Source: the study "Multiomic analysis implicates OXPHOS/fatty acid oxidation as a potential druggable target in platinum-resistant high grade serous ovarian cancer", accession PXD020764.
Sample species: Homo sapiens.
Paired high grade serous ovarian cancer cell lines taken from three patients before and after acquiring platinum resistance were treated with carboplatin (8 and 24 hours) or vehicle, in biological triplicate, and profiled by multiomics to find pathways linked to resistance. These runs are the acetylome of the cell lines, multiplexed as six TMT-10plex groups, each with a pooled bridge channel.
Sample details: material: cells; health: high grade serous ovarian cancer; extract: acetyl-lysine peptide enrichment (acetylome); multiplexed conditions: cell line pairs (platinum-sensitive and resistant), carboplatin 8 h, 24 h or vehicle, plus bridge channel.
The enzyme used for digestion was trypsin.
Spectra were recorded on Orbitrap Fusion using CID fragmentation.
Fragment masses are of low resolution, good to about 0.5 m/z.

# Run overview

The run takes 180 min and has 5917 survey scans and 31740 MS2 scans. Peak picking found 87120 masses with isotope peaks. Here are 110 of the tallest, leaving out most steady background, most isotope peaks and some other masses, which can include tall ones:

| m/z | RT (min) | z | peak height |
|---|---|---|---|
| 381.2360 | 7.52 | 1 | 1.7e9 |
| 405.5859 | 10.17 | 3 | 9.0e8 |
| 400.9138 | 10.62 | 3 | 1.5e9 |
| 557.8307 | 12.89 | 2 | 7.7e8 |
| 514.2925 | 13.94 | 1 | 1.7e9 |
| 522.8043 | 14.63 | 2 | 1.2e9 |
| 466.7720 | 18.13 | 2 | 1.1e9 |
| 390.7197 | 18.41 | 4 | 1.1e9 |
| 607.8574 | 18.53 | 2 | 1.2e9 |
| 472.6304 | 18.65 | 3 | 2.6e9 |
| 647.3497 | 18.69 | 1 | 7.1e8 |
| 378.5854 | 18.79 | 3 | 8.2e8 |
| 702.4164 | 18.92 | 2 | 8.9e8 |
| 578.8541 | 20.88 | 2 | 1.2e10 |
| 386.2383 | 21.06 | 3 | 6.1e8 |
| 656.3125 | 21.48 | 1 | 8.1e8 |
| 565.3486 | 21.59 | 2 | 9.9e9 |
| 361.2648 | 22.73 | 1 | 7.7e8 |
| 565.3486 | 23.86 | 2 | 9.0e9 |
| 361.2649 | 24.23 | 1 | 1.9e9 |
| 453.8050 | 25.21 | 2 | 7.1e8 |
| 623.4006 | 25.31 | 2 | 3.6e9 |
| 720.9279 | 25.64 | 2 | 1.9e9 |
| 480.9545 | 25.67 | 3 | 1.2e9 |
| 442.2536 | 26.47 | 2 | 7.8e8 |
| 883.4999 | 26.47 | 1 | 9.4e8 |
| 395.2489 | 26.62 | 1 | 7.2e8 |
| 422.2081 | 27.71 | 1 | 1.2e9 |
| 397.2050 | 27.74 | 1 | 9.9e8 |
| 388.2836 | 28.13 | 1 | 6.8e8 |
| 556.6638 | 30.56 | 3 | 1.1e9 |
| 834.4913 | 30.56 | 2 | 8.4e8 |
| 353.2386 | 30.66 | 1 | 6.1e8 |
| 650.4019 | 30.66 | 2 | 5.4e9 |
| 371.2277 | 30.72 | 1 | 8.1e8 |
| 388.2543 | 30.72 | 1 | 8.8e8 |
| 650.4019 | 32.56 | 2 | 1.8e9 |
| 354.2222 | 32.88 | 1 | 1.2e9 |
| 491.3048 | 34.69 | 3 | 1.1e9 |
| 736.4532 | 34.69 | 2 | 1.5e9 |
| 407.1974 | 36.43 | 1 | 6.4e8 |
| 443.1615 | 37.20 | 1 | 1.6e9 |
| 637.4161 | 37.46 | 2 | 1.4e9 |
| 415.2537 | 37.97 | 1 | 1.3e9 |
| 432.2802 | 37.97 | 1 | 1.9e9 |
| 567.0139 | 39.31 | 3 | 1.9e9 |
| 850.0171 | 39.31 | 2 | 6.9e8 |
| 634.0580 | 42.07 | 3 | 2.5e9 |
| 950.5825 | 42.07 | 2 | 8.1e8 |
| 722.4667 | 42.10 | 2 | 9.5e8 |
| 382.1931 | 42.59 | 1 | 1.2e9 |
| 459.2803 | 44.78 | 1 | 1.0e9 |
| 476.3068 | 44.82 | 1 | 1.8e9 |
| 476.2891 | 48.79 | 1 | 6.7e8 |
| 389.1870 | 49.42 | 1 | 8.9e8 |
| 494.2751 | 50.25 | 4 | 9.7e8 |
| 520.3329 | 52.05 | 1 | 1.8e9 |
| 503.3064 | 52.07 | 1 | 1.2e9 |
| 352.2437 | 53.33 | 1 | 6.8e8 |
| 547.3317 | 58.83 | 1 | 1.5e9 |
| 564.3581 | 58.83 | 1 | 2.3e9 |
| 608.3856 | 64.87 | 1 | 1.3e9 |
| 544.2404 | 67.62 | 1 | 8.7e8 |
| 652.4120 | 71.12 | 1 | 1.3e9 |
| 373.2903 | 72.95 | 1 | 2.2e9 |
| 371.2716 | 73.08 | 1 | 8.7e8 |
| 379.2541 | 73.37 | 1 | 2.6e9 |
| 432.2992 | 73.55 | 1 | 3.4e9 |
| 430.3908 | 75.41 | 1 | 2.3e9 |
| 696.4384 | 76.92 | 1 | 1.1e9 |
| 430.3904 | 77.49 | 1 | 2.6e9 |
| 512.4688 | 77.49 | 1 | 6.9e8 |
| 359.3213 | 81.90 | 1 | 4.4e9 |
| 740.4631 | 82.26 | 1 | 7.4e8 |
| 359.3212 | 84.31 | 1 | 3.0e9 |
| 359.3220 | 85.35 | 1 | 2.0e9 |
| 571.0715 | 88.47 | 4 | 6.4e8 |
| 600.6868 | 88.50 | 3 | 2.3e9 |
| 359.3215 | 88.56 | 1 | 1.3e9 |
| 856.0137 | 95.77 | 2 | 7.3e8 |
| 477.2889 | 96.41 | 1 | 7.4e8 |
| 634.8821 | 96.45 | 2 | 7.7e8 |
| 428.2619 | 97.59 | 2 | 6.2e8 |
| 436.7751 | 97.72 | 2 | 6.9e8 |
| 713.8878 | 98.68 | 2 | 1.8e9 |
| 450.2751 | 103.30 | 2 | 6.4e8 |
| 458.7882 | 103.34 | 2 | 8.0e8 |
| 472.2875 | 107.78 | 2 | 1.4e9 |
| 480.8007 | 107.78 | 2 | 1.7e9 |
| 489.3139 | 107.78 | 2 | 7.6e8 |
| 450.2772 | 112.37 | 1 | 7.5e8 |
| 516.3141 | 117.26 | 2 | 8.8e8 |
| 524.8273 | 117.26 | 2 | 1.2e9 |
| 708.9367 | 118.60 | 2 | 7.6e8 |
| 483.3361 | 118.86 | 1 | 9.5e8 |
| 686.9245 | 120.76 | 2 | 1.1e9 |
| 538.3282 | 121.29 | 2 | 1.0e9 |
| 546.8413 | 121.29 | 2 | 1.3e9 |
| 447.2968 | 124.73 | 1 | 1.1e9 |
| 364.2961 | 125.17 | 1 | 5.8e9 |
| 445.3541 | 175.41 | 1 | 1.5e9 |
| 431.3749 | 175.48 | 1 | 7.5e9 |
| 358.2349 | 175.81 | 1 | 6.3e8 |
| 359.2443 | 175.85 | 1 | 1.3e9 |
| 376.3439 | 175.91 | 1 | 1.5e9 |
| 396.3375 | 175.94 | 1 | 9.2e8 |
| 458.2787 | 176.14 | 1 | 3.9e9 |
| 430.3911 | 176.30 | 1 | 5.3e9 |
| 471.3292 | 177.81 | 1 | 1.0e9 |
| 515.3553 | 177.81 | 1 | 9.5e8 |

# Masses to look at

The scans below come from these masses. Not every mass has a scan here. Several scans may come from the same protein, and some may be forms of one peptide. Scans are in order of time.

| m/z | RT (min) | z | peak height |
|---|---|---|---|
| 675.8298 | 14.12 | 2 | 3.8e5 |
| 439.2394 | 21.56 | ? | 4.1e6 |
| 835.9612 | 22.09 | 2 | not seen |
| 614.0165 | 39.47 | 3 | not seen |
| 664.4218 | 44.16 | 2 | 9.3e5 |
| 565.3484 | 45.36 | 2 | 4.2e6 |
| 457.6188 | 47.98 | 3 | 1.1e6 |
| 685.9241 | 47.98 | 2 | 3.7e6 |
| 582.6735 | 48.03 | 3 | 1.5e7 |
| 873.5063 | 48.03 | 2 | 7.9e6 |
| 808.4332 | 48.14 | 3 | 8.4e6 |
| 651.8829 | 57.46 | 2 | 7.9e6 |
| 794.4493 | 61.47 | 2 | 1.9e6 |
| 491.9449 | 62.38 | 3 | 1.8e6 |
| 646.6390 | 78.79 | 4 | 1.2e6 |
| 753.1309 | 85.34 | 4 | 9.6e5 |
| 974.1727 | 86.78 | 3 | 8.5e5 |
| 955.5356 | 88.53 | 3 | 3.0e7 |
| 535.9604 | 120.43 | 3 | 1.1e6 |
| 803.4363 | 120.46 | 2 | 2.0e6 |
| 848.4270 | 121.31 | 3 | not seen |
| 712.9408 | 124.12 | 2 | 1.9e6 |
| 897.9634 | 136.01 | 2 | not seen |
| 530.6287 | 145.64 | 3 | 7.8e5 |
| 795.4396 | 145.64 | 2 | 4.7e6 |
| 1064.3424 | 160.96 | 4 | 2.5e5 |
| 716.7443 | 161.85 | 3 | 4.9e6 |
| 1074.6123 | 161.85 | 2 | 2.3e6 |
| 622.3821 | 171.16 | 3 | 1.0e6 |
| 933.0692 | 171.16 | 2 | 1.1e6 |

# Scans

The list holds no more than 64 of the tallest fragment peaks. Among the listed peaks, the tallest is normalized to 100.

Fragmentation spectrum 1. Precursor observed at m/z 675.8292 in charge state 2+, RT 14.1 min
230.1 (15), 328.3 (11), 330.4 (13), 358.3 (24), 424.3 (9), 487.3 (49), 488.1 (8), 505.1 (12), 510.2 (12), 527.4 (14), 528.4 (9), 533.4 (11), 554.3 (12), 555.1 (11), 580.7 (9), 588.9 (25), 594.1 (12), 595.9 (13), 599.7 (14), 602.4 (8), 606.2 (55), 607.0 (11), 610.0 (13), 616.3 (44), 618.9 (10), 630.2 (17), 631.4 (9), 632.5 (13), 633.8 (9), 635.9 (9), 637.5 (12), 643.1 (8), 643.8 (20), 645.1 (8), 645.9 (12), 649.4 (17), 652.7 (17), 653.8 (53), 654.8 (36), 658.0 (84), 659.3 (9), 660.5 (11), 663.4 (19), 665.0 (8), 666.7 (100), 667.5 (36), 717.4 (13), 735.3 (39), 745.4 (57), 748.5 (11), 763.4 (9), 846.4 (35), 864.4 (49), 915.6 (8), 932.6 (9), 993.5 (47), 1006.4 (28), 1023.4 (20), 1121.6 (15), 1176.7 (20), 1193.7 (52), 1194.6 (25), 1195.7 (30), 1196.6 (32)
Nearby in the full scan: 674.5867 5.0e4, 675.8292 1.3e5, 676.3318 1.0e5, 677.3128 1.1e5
Interpreted peaks:
505.1 → y3
606.2 → y4
735.3 → y5
864.4 → y6
993.5 → y7
358.3 → b1
487.3 → b2
616.3 → b3
745.4 → b4
846.4 → b5
1006.4 → b6
588.9 → b7^2
328.3 → y2-NH3
717.4 → y5-H2O or a4
666.7 → precursor-H2O^2
488.1 → b2+i
Plausible peptides:
- (+229.16)-QEEETC(+57.02)K(+42.01)R (confidence 0.99)

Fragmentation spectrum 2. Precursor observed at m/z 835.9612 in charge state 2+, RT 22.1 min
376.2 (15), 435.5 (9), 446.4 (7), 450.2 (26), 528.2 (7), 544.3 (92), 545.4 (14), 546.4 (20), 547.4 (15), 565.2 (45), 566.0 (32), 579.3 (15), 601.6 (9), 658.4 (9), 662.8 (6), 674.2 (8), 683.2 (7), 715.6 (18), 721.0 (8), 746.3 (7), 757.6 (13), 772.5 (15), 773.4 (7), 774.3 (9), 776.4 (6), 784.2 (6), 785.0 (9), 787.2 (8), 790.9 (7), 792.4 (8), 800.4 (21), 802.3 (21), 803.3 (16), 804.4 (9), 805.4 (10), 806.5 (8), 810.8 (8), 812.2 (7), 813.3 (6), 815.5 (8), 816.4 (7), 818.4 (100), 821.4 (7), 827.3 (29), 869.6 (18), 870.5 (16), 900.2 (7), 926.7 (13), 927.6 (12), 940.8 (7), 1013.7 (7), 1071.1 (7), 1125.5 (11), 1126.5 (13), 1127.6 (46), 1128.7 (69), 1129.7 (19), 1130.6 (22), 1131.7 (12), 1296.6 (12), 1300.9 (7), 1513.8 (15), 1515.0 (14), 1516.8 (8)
Interpreted peaks:
376.2 → y1
546.4 → y2
772.5 → y4
869.6 → y5
1013.7 → y7
1127.6 → y9
544.3 → b4
802.3 → b8
1125.5 → b11
784.2 → b8-H2O
658.4 → b6 or y3-NH3
827.3 → precursor-H2O^2
545.4 → b4+i
773.4 → y4+i
Plausible peptides:
- (+229.16)-AAGDGGSGPPEK(+42.01)K(+229.16) (confidence 0.99)

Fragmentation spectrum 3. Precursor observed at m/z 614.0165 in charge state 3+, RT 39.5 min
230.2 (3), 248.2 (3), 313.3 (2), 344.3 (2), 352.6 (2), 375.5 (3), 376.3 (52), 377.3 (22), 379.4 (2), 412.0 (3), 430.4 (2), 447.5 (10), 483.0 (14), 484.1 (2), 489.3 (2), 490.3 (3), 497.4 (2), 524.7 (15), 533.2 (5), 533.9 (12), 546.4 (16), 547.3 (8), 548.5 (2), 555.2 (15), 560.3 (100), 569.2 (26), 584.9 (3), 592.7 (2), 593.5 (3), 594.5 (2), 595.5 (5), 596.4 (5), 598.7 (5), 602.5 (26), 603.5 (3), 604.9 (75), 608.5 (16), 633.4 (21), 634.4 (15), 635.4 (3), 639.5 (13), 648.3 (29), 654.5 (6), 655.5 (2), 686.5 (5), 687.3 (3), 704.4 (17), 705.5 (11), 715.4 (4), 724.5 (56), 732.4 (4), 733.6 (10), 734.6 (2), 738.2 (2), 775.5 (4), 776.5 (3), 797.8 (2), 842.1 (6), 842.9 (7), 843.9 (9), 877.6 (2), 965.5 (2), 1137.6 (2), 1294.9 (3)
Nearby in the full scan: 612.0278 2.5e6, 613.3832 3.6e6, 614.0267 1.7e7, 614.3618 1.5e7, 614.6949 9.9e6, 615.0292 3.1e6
Interpreted peaks: none
Plausible peptides: no reliable match

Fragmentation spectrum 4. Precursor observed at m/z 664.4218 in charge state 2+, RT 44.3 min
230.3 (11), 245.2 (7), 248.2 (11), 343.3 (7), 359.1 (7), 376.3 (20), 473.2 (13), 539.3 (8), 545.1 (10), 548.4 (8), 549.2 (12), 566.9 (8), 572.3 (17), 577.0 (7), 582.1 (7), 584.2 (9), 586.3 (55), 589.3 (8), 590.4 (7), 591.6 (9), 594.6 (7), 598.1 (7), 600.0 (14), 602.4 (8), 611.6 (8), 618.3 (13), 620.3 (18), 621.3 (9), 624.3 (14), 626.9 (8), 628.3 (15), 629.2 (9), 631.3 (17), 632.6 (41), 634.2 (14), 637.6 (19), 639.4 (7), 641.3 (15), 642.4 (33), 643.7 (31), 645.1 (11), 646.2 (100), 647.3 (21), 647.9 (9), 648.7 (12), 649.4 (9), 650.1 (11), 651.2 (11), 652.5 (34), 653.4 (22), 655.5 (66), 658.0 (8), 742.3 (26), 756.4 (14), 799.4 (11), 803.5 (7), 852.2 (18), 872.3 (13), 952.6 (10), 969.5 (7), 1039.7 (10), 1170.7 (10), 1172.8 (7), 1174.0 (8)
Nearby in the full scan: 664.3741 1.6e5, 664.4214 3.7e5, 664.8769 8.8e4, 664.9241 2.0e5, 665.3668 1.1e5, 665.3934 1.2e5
Interpreted peaks:
376.3 → y1
586.3 → y3
756.4 → y4
969.5 → y6
473.2 → b2
572.3 → b3
742.3 → b4
952.6 → b6 or y6-NH3
655.5 → precursor-H2O^2
Plausible peptides:
- (+229.16)-ENVK(+42.01)PIK(+229.16) (confidence 0.98)

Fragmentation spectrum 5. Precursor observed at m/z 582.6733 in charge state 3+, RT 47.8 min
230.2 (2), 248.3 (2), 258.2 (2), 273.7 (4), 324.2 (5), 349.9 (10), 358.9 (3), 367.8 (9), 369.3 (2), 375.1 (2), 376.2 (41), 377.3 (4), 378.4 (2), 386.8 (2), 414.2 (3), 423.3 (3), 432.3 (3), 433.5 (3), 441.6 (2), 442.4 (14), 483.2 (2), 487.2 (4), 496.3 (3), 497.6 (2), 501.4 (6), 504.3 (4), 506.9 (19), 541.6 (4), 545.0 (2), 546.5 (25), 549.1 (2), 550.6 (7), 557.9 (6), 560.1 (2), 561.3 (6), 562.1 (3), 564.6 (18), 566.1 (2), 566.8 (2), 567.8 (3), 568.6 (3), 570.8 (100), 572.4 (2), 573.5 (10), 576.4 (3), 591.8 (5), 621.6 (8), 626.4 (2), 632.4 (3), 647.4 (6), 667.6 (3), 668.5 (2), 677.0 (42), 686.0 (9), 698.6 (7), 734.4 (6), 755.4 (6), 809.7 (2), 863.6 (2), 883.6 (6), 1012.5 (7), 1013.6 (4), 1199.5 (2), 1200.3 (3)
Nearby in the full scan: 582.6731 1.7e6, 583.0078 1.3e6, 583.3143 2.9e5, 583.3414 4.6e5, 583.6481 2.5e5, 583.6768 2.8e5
Interpreted peaks:
376.2 → y1
546.5 → y2
647.4 → y3
734.4 → y4
367.8 → y4^2
863.6 → y5
432.3 → y5^2
496.3 → y6^2
626.4 → b4
755.4 → b5
883.6 → b6
1012.5 → b7
506.9 → b7^2
686.0 → b10^2
677.0 → b10-H2O^2
442.4 → b2 or b6^2
377.3 → y1+i
1013.6 → b7+i
Plausible peptides:
- (+229.16)-VLPSEQESTK(+42.01)K(+229.16) (confidence 0.99)

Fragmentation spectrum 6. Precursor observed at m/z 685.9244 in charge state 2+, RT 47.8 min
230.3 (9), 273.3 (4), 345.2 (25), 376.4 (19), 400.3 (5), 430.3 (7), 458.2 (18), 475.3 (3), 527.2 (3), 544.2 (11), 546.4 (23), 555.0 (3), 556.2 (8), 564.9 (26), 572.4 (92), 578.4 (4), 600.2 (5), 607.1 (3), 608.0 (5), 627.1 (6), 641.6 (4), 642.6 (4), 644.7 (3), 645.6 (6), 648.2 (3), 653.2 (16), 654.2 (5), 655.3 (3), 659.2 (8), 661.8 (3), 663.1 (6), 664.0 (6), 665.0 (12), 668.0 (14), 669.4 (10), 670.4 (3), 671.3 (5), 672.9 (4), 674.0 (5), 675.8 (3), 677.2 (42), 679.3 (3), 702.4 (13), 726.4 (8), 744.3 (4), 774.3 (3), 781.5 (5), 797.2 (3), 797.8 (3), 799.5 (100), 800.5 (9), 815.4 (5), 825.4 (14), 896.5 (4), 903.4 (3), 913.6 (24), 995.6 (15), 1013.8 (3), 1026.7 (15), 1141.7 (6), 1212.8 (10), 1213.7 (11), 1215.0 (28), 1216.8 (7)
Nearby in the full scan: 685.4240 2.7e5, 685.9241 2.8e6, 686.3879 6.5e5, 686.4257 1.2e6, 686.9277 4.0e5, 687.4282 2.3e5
Interpreted peaks:
376.4 → y1
546.4 → y2
645.6 → y3
702.4 → y4
799.5 → y5
400.3 → y5^2
913.6 → y6
1026.7 → y7
345.2 → b1
458.2 → b2
572.4 → b3
669.4 → b4
726.4 → b5
825.4 → b6
995.6 → b7
781.5 → y5-H2O
896.5 → y6-NH3
430.3 → a2
544.2 → a3
677.2 → precursor-H2O^2
670.4 → b4+i
800.5 → y5+i
Plausible peptides:
- (+229.16)-DLNPGVK(+42.01)K(+229.16) (confidence 0.99)

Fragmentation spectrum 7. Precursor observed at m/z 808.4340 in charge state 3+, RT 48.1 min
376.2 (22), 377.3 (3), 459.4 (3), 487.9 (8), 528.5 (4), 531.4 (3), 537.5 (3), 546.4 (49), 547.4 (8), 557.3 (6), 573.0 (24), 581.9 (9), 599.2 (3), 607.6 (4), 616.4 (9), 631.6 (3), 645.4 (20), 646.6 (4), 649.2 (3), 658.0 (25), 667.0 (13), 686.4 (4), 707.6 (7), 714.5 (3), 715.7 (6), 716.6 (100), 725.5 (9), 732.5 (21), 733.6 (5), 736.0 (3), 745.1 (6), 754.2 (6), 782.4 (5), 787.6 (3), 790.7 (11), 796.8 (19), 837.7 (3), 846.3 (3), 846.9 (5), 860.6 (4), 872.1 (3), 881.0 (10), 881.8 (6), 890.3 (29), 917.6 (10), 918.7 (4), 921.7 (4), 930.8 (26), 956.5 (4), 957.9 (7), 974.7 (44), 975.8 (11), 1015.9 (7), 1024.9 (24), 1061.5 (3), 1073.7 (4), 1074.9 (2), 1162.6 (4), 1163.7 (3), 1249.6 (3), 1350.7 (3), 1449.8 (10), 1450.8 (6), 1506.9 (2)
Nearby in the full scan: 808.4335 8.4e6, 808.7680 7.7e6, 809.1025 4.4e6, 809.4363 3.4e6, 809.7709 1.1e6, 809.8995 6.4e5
Interpreted peaks:
376.2 → y1
546.4 → y2
645.4 → y3
732.5 → y4
860.6 → y5
917.6 → y6
459.4 → y6^2
974.7 → y7
1073.7 → y8
537.5 → y8^2
631.6 → y10^2
1449.8 → y12
557.3 → b3
686.4 → b4
1061.5 → b7
1162.6 → b8
581.9 → b8^2
1249.6 → b9
1350.7 → b10
1506.9 → b12
782.4 → b13^2
890.3 → b15^2
1024.9 → b17^2
714.5 → y4-H2O
616.4 → b9-H2O^2
667.0 → b10-H2O^2
881.0 → b15-H2O^2
716.6 → b11-H2O^2 or y12-H2O^2
725.5 → b11^2 or y12^2
377.3 → y1+i
547.4 → y2+i
646.6 → y3+i
733.6 → y4+i
918.7 → y6+i
975.8 → y7+i
1074.9 → y8+i
1163.7 → b8+i
1450.8 → y12+i
Plausible peptides:
- (+229.16)-EVVEC(+57.02)QSTSTVGGQSVK(+42.01)K(+229.16) (confidence 0.99)

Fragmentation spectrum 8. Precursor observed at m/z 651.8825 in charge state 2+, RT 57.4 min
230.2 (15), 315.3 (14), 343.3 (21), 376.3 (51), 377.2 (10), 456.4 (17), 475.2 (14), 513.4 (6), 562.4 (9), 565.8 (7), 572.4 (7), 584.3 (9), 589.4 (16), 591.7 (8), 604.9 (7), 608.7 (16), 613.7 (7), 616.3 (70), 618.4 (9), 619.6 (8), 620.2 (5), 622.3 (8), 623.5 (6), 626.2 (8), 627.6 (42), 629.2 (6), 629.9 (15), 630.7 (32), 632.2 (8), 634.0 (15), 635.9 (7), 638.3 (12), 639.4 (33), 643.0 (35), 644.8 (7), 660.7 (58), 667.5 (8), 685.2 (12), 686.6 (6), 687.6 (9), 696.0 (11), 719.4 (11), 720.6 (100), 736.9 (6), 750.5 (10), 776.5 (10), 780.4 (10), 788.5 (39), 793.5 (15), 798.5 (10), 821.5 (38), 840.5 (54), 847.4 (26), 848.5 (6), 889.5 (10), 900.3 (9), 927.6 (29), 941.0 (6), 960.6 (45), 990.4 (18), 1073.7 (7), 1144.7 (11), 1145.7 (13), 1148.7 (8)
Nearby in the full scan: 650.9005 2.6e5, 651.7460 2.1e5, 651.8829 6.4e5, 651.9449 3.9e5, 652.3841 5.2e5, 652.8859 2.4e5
Interpreted peaks:
376.3 → y3
618.4 → y5
719.4 → y6
847.4 → y8
960.6 → y9
343.3 → b1
456.4 → b2
513.4 → b3
584.3 → b4
798.5 → b6
927.6 → b7
667.5 → b5-H2O
315.3 → a1
643.0 → precursor-H2O^2
377.2 → y3+i
848.5 → y8+i
Plausible peptides:
- (+229.16)-ILGATIENSR (confidence 0.99)

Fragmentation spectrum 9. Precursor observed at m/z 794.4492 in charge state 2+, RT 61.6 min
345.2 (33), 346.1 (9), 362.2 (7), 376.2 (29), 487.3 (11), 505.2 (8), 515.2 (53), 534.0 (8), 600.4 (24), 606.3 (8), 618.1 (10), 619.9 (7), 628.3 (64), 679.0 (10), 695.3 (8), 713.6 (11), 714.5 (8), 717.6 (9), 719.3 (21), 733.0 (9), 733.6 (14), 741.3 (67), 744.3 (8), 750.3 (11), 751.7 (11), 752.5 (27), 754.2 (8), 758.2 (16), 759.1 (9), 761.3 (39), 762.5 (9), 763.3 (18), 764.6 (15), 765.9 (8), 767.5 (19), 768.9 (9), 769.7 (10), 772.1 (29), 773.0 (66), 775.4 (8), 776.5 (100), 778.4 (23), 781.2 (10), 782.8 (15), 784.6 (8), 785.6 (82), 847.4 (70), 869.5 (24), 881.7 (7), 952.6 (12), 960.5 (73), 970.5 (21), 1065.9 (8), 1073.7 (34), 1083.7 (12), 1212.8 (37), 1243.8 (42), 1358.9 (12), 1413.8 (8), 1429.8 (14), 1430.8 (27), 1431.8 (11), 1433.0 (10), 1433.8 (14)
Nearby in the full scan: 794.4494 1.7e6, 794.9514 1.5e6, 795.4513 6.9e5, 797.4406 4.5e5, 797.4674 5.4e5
Relative to scan 8, this peptide measures about 285.13 Da heavier. Shared peaks include that scan's y3, y6, y8 and y9. Shifted by that mass: that scan's b1 to 628.3 (b3 here), b2 to 741.3 (b4 here), b4 to 869.5 (b6 here), b6 to 1083.7 (b8 here), b7 to 1212.8 (b9 here).
Interpreted peaks:
376.2 → y3
505.2 → y4
719.3 → y6
847.4 → y8
960.5 → y9
1073.7 → y10
1243.8 → y11
345.2 → b1
515.2 → b2
628.3 → b3
741.3 → b4
869.5 → b6
970.5 → b7
1083.7 → b8
1212.8 → b9
1413.8 → b11
952.6 → b7-H2O
487.3 → a2
600.4 → a3
713.6 → a4
785.6 → precursor-H2O^2
Plausible peptides:
- (+229.16)-DK(+42.01)ILGATIENSR (confidence 0.99)

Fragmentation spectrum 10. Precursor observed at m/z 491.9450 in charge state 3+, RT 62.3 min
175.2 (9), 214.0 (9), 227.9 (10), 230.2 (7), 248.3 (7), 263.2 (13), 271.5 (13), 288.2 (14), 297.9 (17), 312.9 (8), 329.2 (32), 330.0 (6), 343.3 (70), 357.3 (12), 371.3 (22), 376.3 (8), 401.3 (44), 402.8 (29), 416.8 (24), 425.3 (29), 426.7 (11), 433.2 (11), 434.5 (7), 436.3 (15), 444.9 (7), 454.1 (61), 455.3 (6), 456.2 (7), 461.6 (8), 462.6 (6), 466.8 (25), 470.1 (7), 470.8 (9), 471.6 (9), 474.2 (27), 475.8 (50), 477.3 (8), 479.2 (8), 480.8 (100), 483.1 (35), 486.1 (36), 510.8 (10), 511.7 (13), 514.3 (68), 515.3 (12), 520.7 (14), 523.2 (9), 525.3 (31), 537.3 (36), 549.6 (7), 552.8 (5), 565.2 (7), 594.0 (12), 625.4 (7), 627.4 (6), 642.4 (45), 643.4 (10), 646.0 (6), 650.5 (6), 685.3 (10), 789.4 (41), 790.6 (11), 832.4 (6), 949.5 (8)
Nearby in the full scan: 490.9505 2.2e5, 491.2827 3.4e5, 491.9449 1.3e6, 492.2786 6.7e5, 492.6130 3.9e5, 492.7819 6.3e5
Interpreted peaks:
288.2 → y2
401.3 → y3
514.3 → y4
642.4 → y5
789.4 → y6
949.5 → y7
510.8 → y8^2
454.1 → b2
227.9 → b2^2
525.3 → b3
263.2 → b3^2
685.3 → b4
343.3 → b4^2
832.4 → b5
416.8 → b5^2
480.8 → b6^2
537.3 → b7^2
594.0 → b8^2
650.5 → b9^2
625.4 → y5-NH3
436.3 → b2-H2O
486.1 → precursor-H2O^3
515.3 → y4+i
643.4 → y5+i
790.6 → y6+i
Plausible peptides:
- (+229.16)-SHAC(+57.02)FQIILR (confidence 0.99)

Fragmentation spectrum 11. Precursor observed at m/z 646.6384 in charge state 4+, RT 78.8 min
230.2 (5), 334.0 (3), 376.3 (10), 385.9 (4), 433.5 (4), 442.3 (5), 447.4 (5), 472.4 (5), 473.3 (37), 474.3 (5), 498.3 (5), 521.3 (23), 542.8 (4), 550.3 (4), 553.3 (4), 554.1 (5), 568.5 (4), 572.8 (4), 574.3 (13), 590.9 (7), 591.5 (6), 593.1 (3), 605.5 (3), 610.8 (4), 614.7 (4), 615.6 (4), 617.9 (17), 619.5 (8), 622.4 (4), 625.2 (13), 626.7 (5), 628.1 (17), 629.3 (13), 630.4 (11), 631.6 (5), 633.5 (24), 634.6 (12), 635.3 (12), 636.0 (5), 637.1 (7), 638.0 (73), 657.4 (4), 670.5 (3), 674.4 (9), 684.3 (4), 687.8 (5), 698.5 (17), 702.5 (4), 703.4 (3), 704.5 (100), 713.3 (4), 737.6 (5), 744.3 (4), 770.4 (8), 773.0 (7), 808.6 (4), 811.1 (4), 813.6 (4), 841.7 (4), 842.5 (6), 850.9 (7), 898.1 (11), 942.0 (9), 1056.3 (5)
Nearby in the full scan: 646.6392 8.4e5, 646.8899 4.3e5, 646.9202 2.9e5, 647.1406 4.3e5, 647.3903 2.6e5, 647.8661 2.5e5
Interpreted peaks:
376.3 → y1
473.3 → y2
574.3 → y3
702.5 → y4
737.6 → y9^2
657.4 → b4
770.4 → b5
898.1 → b12^2
942.0 → b13^2
628.1 → b13^3
1056.3 → b15^2
704.5 → b15^3
474.3 → y2+i
Plausible peptides:
- (+229.16)-AIENLIGK(+42.01)PTEK(+229.16)SQTPK(+229.16) (confidence 0.99)

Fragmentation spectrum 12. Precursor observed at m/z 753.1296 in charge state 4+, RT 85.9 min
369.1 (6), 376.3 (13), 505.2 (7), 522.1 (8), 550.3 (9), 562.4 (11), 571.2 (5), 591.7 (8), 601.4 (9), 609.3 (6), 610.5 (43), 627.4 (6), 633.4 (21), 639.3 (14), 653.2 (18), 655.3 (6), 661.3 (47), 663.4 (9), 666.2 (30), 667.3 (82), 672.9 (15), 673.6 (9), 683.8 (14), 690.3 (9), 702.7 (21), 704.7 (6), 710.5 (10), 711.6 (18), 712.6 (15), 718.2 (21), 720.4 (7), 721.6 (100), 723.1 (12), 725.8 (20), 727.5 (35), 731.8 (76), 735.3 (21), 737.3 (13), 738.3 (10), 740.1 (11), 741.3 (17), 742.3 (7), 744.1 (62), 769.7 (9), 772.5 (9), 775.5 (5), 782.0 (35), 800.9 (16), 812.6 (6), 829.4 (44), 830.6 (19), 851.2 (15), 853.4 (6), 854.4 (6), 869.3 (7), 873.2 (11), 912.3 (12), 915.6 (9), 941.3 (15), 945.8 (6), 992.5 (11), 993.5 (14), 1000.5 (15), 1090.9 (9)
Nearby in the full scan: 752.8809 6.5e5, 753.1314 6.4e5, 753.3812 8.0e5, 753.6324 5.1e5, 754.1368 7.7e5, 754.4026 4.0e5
Interpreted peaks:
609.3 → y5
666.2 → y6
829.4 → y7
992.5 → y8
915.6 → b13^2
782.0 → b17^3
912.3 → b21^3
505.2 → y4-NH3
1000.5 → b15-H2O^2
830.6 → y7+i
Plausible peptides:
- (+229.16)-HVN(+0.98)IDHLHVGWYQSTYYGSFVTR (confidence 0.45)
- (+229.16)-HVNIDHLHVGWYQSTYYGSFVTR isolated at M+1 (confidence 0.30)
- (+229.16)-HVNIDHLHVGWYQ(+0.98)STYYGSFVTR (confidence 0.15)
A deamidated peptide is hard to tell from a heavier isotope of the unmodified one.

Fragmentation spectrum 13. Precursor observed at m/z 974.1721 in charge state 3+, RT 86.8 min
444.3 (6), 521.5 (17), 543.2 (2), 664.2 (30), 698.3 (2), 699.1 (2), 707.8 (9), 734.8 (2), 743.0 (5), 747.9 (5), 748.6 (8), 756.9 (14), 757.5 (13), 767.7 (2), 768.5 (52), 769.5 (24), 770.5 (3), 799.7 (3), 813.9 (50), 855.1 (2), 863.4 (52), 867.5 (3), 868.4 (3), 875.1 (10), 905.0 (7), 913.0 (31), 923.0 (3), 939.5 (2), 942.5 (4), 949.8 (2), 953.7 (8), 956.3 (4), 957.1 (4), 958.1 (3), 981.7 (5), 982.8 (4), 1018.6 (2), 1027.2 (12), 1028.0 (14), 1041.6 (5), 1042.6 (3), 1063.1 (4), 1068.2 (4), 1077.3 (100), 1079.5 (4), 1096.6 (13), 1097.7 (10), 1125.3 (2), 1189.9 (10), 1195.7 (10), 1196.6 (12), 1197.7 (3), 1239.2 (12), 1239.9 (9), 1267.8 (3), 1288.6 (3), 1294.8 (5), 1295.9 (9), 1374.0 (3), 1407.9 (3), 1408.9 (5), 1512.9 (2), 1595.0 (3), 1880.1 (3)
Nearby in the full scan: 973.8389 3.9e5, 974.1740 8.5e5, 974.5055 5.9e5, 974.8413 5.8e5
Interpreted peaks:
444.3 → y4
543.2 → y5
768.5 → y7
867.5 → y8
981.7 → y9
1096.6 → y10
1195.7 → y11
1294.8 → y12
1407.9 → y13
1288.6 → y24^2
664.2 → b10^2
707.8 → b11^2
757.5 → b12^2
813.9 → b13^2
863.4 → b14^2
913.0 → b15^2
1028.0 → b17^2
1077.3 → b18^2
1189.9 → b20^2
1239.2 → b21^2
1267.8 → b22^2
1374.0 → b24^2
1079.5 → y10-NH3
748.6 → b12-H2O^2
1018.6 → b17-H2O^2
1068.2 → b18-H2O^2
769.5 → y7+i
982.8 → y9+i
Plausible peptides:
- (+229.16)-DRPQ(+0.98)EADGIDSVIVVDNVPQVGPDR (confidence 0.75)
- none of these (confidence 0.25)

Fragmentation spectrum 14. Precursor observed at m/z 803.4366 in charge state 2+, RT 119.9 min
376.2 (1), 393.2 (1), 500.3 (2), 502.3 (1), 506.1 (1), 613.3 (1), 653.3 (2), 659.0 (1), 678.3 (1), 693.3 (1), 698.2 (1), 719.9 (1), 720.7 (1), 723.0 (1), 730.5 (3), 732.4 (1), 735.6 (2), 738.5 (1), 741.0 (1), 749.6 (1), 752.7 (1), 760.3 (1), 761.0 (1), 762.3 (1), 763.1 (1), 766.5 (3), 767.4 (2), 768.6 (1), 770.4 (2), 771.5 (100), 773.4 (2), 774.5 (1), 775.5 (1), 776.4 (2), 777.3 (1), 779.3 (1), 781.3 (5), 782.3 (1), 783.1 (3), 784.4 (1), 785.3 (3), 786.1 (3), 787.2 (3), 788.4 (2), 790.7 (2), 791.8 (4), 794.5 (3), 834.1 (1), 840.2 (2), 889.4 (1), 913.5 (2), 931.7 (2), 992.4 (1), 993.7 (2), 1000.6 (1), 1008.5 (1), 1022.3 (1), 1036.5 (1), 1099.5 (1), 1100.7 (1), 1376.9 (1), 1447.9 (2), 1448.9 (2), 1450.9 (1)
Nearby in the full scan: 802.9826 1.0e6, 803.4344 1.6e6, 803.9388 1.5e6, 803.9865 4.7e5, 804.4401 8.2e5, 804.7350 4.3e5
Interpreted peaks:
653.3 → b3
766.5 → b4
794.5 → precursor-H2O^2
767.4 → b4+i
Plausible peptides:
- (+229.16)-YLFIFSVANM(+15.99)R (confidence 0.90)

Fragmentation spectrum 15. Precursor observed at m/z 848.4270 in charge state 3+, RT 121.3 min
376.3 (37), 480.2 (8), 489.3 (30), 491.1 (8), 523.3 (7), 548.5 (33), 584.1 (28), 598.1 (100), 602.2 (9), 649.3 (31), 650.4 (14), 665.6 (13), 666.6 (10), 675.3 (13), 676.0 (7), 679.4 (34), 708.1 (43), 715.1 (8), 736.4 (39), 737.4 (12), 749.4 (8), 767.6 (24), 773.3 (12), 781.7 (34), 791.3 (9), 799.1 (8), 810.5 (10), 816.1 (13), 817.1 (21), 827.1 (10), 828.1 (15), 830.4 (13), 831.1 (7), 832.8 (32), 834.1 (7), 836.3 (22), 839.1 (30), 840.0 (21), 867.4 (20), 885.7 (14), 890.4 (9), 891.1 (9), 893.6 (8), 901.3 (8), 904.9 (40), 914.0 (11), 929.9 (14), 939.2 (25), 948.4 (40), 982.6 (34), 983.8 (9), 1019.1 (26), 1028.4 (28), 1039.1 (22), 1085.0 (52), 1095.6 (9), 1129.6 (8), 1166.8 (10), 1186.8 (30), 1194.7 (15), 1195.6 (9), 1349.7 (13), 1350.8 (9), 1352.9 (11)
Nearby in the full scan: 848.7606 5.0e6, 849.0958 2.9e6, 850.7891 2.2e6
Interpreted peaks:
376.3 → y1
489.3 → y2
649.3 → y3
736.4 → y4
867.4 → y5
982.6 → y6
1129.6 → y7
1186.8 → y8
1349.7 → y9
675.3 → y9^2
480.2 → b2
491.1 → b5^2
1095.6 → b6
548.5 → b6^2
1194.7 → b7
598.1 → b7^2
679.4 → b8^2
708.1 → b9^2
839.1 → b11^2
904.9 → b12^2
948.4 → b13^2
1028.4 → b14^2
1085.0 → b15^2
1019.1 → b14-H2O^2
781.7 → b10^2 or y11^2
650.4 → y3+i
737.4 → y4+i
1195.6 → b7+i
1350.8 → y9+i
Plausible peptides:
- (+229.16)-IHWWENVYGFDMSC(+57.02)IK(+229.16) (confidence 0.99)

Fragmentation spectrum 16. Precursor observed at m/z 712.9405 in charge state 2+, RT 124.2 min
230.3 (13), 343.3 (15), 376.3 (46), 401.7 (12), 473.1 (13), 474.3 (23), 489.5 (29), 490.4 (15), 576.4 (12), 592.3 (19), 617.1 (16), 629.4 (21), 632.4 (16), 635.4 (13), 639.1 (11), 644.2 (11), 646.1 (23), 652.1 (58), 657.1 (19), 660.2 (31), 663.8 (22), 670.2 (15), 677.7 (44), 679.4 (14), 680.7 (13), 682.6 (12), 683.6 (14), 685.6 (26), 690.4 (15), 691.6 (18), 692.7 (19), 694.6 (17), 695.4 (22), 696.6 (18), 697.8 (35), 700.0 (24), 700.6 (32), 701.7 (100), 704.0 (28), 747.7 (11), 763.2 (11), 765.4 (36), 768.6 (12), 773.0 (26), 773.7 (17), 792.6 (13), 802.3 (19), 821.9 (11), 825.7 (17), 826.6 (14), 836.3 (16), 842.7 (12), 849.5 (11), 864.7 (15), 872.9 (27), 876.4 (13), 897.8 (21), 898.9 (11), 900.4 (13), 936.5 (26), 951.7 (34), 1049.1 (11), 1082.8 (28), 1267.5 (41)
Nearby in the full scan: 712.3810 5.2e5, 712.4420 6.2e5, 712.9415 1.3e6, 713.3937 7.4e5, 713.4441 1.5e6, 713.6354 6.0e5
Interpreted peaks:
376.3 → y1
489.5 → y2
652.1 → y3
765.4 → y4
951.7 → y5
1082.8 → y6
343.3 → b1
474.3 → b2
660.2 → b3
936.5 → b5
635.4 → y3-NH3
632.4 → a3
704.0 → precursor-H2O^2
Plausible peptides:
- (+229.16)-LMWLYLK(+229.16) (confidence 0.99)

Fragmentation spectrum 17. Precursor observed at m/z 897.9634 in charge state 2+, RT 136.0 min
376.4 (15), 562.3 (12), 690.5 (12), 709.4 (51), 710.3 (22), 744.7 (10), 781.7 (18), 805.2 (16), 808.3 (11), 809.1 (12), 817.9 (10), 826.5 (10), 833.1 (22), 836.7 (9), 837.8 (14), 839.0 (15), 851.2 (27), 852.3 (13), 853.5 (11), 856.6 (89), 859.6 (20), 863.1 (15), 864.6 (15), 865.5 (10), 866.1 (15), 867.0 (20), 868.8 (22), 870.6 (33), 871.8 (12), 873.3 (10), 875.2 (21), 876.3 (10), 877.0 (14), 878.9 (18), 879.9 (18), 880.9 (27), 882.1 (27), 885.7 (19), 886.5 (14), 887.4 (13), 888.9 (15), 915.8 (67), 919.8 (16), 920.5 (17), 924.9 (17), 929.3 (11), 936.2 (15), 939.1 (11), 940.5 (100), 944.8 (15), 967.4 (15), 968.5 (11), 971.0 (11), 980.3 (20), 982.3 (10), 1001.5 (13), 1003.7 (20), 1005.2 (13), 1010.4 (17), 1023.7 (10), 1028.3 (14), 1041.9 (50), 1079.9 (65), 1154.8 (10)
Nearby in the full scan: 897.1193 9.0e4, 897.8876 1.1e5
Interpreted peaks:
859.6 → b4
888.9 → precursor-H2O^2
Plausible peptides:
- (+229.16)-QEWWWLYIADR (confidence 0.50)
- none of these (confidence 0.50)

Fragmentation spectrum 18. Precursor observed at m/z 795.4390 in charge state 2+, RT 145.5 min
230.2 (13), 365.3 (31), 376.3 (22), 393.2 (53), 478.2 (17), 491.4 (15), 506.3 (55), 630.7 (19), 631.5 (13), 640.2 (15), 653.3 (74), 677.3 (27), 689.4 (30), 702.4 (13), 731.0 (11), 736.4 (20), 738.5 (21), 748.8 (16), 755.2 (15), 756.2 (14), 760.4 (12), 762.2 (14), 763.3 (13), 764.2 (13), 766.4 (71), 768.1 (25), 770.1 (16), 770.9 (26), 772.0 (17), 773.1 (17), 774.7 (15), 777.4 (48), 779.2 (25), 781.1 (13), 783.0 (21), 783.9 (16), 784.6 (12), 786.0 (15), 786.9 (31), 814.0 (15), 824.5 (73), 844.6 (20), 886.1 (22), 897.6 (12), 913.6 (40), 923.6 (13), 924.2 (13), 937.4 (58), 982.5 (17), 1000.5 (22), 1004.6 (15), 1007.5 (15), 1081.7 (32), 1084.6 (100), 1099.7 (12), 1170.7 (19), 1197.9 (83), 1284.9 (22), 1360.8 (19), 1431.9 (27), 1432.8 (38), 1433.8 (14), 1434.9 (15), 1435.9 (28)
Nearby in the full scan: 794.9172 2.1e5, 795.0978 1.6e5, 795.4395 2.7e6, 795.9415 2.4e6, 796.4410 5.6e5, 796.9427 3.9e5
Interpreted peaks:
677.3 → y6
824.5 → y7
937.4 → y8
1084.6 → y9
1197.9 → y10
393.2 → b1
506.3 → b2
653.3 → b3
766.4 → b4
913.6 → b5
1000.5 → b6
1099.7 → b7
1170.7 → b8
1284.9 → b9
982.5 → b6-H2O
1081.7 → b7-H2O
365.3 → a1
478.2 → a2
738.5 → a4
786.9 → precursor-H2O^2
Plausible peptides:
- (+229.16)-YLFIFSVANMR (confidence 0.99)

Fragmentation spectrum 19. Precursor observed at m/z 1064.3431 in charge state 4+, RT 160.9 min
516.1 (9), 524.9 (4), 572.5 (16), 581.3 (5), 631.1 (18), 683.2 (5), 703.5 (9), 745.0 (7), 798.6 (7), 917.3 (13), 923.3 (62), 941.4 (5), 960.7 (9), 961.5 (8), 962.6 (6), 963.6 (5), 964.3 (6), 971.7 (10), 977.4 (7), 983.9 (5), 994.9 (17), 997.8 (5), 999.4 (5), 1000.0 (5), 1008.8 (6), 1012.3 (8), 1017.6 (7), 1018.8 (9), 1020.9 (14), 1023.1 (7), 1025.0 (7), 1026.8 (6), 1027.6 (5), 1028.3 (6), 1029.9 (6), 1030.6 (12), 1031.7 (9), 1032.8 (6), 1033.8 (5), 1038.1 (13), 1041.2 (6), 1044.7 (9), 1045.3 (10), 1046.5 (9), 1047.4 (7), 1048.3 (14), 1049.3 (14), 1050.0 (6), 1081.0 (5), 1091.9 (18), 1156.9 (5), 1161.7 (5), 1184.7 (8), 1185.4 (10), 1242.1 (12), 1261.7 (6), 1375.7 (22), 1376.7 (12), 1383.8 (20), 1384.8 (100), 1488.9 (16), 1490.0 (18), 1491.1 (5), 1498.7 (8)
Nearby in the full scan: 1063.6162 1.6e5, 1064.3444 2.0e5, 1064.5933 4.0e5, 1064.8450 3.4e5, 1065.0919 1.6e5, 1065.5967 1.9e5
Interpreted peaks:
703.5 → y4
1091.9 → y16^2
1383.8 → y22^2
923.3 → y22^3
960.7 → y23^3
798.6 → b6
1161.7 → b9
631.1 → b10^2
1375.7 → b11
1030.6 → b8-H2O
1048.3 → y15^2 or b8
1488.9 → b12 or y24-H2O^2
1031.7 → b8-H2O+i
1376.7 → b11+i
Plausible peptides:
- (+229.16)-VGSPLDYSLVDLPSTNGQSPGK(+42.01)AIENLIGK(+229.16)PTEK(+229.16) (confidence 0.90)

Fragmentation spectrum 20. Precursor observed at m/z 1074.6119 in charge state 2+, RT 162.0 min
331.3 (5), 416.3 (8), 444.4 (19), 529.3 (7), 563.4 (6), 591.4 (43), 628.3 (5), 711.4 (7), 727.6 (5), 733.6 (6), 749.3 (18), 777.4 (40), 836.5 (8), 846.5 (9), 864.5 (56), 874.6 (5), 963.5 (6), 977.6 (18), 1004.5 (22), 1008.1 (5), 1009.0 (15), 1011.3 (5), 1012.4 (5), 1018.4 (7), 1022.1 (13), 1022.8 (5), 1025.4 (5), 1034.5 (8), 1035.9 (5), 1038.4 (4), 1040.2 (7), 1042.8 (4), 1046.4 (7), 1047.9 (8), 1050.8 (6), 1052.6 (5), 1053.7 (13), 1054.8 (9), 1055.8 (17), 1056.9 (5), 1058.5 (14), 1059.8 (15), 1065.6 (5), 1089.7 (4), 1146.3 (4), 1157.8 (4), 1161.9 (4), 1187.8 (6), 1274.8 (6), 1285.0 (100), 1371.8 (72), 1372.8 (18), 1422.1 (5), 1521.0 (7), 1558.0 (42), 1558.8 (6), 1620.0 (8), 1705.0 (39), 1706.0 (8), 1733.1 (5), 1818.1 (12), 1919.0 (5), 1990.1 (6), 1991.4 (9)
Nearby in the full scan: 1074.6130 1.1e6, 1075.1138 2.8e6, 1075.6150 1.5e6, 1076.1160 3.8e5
Interpreted peaks:
416.3 → y4
529.3 → y5
727.6 → y7
874.6 → y8
1059.8 → y10
1187.8 → y11
1285.0 → y12
1371.8 → y13
1558.0 → y14
1705.0 → y15
1818.1 → y16
331.3 → b1
444.4 → b2
591.4 → b3
777.4 → b4
864.5 → b5
1089.7 → b7
1274.8 → b9
1521.0 → b11
1620.0 → b12
1733.1 → b13
1042.8 → y10-NH3
846.5 → b5-H2O
563.4 → a3
836.5 → a5
1372.8 → y13+i
1558.8 → y14+i
1706.0 → y15+i
Plausible peptides:
- (+229.16)-TIFWSPQGQFVVLAGLR (confidence 0.99)

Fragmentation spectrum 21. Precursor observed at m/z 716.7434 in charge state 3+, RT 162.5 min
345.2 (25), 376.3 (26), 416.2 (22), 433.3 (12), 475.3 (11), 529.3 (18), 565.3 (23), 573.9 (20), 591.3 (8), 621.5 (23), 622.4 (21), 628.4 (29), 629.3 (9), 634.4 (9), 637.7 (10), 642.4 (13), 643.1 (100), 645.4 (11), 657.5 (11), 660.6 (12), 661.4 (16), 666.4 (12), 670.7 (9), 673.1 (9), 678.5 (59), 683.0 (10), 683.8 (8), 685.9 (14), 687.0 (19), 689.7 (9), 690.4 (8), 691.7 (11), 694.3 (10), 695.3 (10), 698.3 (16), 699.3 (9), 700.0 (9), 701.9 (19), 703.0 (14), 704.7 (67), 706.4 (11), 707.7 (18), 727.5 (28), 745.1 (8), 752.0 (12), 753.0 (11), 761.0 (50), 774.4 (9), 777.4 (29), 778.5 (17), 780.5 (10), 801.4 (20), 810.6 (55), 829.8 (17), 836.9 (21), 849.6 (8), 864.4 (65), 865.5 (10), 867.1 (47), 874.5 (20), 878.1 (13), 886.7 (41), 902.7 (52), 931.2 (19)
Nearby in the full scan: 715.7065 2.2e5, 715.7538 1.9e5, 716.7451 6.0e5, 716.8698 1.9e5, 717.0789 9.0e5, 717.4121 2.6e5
Same neutral mass as scan 20, in a different charge state. Recurring here: that scan's b3, b4, b5, y4, y5, y7 and y8.
Interpreted peaks:
345.2 → y3
416.2 → y4
529.3 → y5
628.4 → y6
727.5 → y7
874.5 → y8
643.1 → y12^2
591.3 → b3
777.4 → b4
864.4 → b5
573.9 → b8^2
761.0 → b11^2
810.6 → b12^2
867.1 → b13^2
902.7 → b14^2
931.2 → b15^2
629.3 → y6+i
778.5 → b4+i
865.5 → b5+i
Plausible peptides:
- (+229.16)-TIFWSPQGQFVVLAGLR (confidence 0.99)

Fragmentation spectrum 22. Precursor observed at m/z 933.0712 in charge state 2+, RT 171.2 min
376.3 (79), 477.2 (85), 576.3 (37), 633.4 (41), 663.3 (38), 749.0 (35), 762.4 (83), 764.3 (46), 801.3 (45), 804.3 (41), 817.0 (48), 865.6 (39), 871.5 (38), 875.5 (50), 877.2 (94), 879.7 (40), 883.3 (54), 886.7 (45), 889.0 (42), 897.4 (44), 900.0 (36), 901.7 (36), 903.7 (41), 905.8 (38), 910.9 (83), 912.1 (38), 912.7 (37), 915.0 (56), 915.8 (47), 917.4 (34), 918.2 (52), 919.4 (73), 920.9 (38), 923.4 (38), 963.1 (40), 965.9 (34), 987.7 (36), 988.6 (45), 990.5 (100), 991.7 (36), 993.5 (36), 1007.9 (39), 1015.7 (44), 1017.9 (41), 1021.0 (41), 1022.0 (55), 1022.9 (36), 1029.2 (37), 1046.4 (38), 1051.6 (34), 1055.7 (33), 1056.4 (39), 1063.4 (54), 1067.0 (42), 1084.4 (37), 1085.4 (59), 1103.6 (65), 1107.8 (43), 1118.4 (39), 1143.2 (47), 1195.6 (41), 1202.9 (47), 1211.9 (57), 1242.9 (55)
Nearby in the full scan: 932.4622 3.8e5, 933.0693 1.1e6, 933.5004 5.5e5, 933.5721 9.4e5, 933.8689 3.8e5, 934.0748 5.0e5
Interpreted peaks:
376.3 → y1
477.2 → y2
576.3 → y3
762.4 → y4
875.5 → y5
988.6 → y6
1202.9 → y8
663.3 → b4
764.3 → b5
990.5 → b7
1103.6 → b8
991.7 → b7+i
Plausible peptides:
- (+229.16)-SQAFTLLLWVTK(+229.16) (confidence 0.99)

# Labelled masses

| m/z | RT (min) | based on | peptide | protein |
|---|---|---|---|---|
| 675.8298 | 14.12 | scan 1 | (+229.16)-QEEETC(+57.02)K(+42.01)R | RSF1 |
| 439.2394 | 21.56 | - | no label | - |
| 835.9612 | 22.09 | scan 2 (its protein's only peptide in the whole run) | (+229.16)-AAGDGGSGPPEK(+42.01)K(+229.16) | RNF40 (rests on one peptide) |
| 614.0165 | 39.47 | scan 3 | no label | - |
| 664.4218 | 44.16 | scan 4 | (+229.16)-ENVK(+42.01)PIK(+229.16) | RSF1 |
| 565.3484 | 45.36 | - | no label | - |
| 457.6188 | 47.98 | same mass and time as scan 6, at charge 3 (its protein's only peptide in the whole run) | (+229.16)-DLNPGVK(+42.01)K(+229.16) | LMCD1 (rests on one peptide) |
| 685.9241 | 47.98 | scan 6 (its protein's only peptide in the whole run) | (+229.16)-DLNPGVK(+42.01)K(+229.16) | LMCD1 (rests on one peptide) |
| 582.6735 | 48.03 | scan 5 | (+229.16)-VLPSEQESTK(+42.01)K(+229.16) | RSF1 |
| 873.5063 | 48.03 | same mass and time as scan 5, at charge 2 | (+229.16)-VLPSEQESTK(+42.01)K(+229.16) | RSF1 |
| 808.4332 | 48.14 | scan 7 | (+229.16)-EVVEC(+57.02)QSTSTVGGQSVK(+42.01)K(+229.16) | RSF1 |
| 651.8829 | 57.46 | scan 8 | (+229.16)-ILGATIENSR | KRT19 (or a close relative) |
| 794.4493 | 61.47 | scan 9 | (+229.16)-DK(+42.01)ILGATIENSR | KRT19 (or a close relative) |
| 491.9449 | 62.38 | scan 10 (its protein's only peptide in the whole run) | (+229.16)-SHAC(+57.02)FQIILR | KIF2C (rests on one peptide) |
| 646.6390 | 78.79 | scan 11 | (+229.16)-AIENLIGK(+42.01)PTEK(+229.16)SQTPK(+229.16) | RSF1 |
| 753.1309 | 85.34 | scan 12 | (+229.16)-HVN(+0.98)IDHLHVGWYQSTYYGSFVTR (uncertain) | EIF3H |
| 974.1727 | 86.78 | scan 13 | (+229.16)-DRPQ(+0.98)EADGIDSVIVVDNVPQVGPDR (uncertain) | EIF3B, if the peptide is right |
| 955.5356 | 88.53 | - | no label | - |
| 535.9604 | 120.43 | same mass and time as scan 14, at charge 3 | (+229.16)-YLFIFSVANM(+15.99)R | MRTO4 |
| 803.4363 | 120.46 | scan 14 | (+229.16)-YLFIFSVANM(+15.99)R | MRTO4 |
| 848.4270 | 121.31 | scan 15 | (+229.16)-IHWWENVYGFDMSC(+57.02)IK(+229.16) | PRMT1 |
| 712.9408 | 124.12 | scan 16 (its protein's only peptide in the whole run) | (+229.16)-LMWLYLK(+229.16) | CCDC127 (rests on one peptide) |
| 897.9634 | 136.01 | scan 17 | (+229.16)-QEWWWLYIADR (only a guess) | SEC63, if the peptide is right |
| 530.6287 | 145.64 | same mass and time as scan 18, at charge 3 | (+229.16)-YLFIFSVANMR | MRTO4 |
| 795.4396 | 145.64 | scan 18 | (+229.16)-YLFIFSVANMR | MRTO4 |
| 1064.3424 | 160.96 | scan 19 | (+229.16)-VGSPLDYSLVDLPSTNGQSPGK(+42.01)AIENLIGK(+229.16)PTEK(+229.16) | RSF1 |
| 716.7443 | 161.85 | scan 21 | (+229.16)-TIFWSPQGQFVVLAGLR | EIF3B |
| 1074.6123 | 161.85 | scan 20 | (+229.16)-TIFWSPQGQFVVLAGLR | EIF3B |
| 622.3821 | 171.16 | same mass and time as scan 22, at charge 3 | (+229.16)-SQAFTLLLWVTK(+229.16) | MMS19 |
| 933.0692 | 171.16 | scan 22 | (+229.16)-SQAFTLLLWVTK(+229.16) | MMS19 |

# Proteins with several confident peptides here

- Scans 1, 4, 5, 7, 11 and 19: 6 peptides of Remodeling and spacing factor 1 (RSF1, Q96T23). These scans cover residues 317-323, 420-427, 646-663, 1329-1339 and 1357-1395 of its 1441 residues.
- Scans 8 and 9: 2 peptides of Keratin, type I cytoskeletal 19 (KRT19, P08727). These scans cover residues 139-150 of its 400 residues.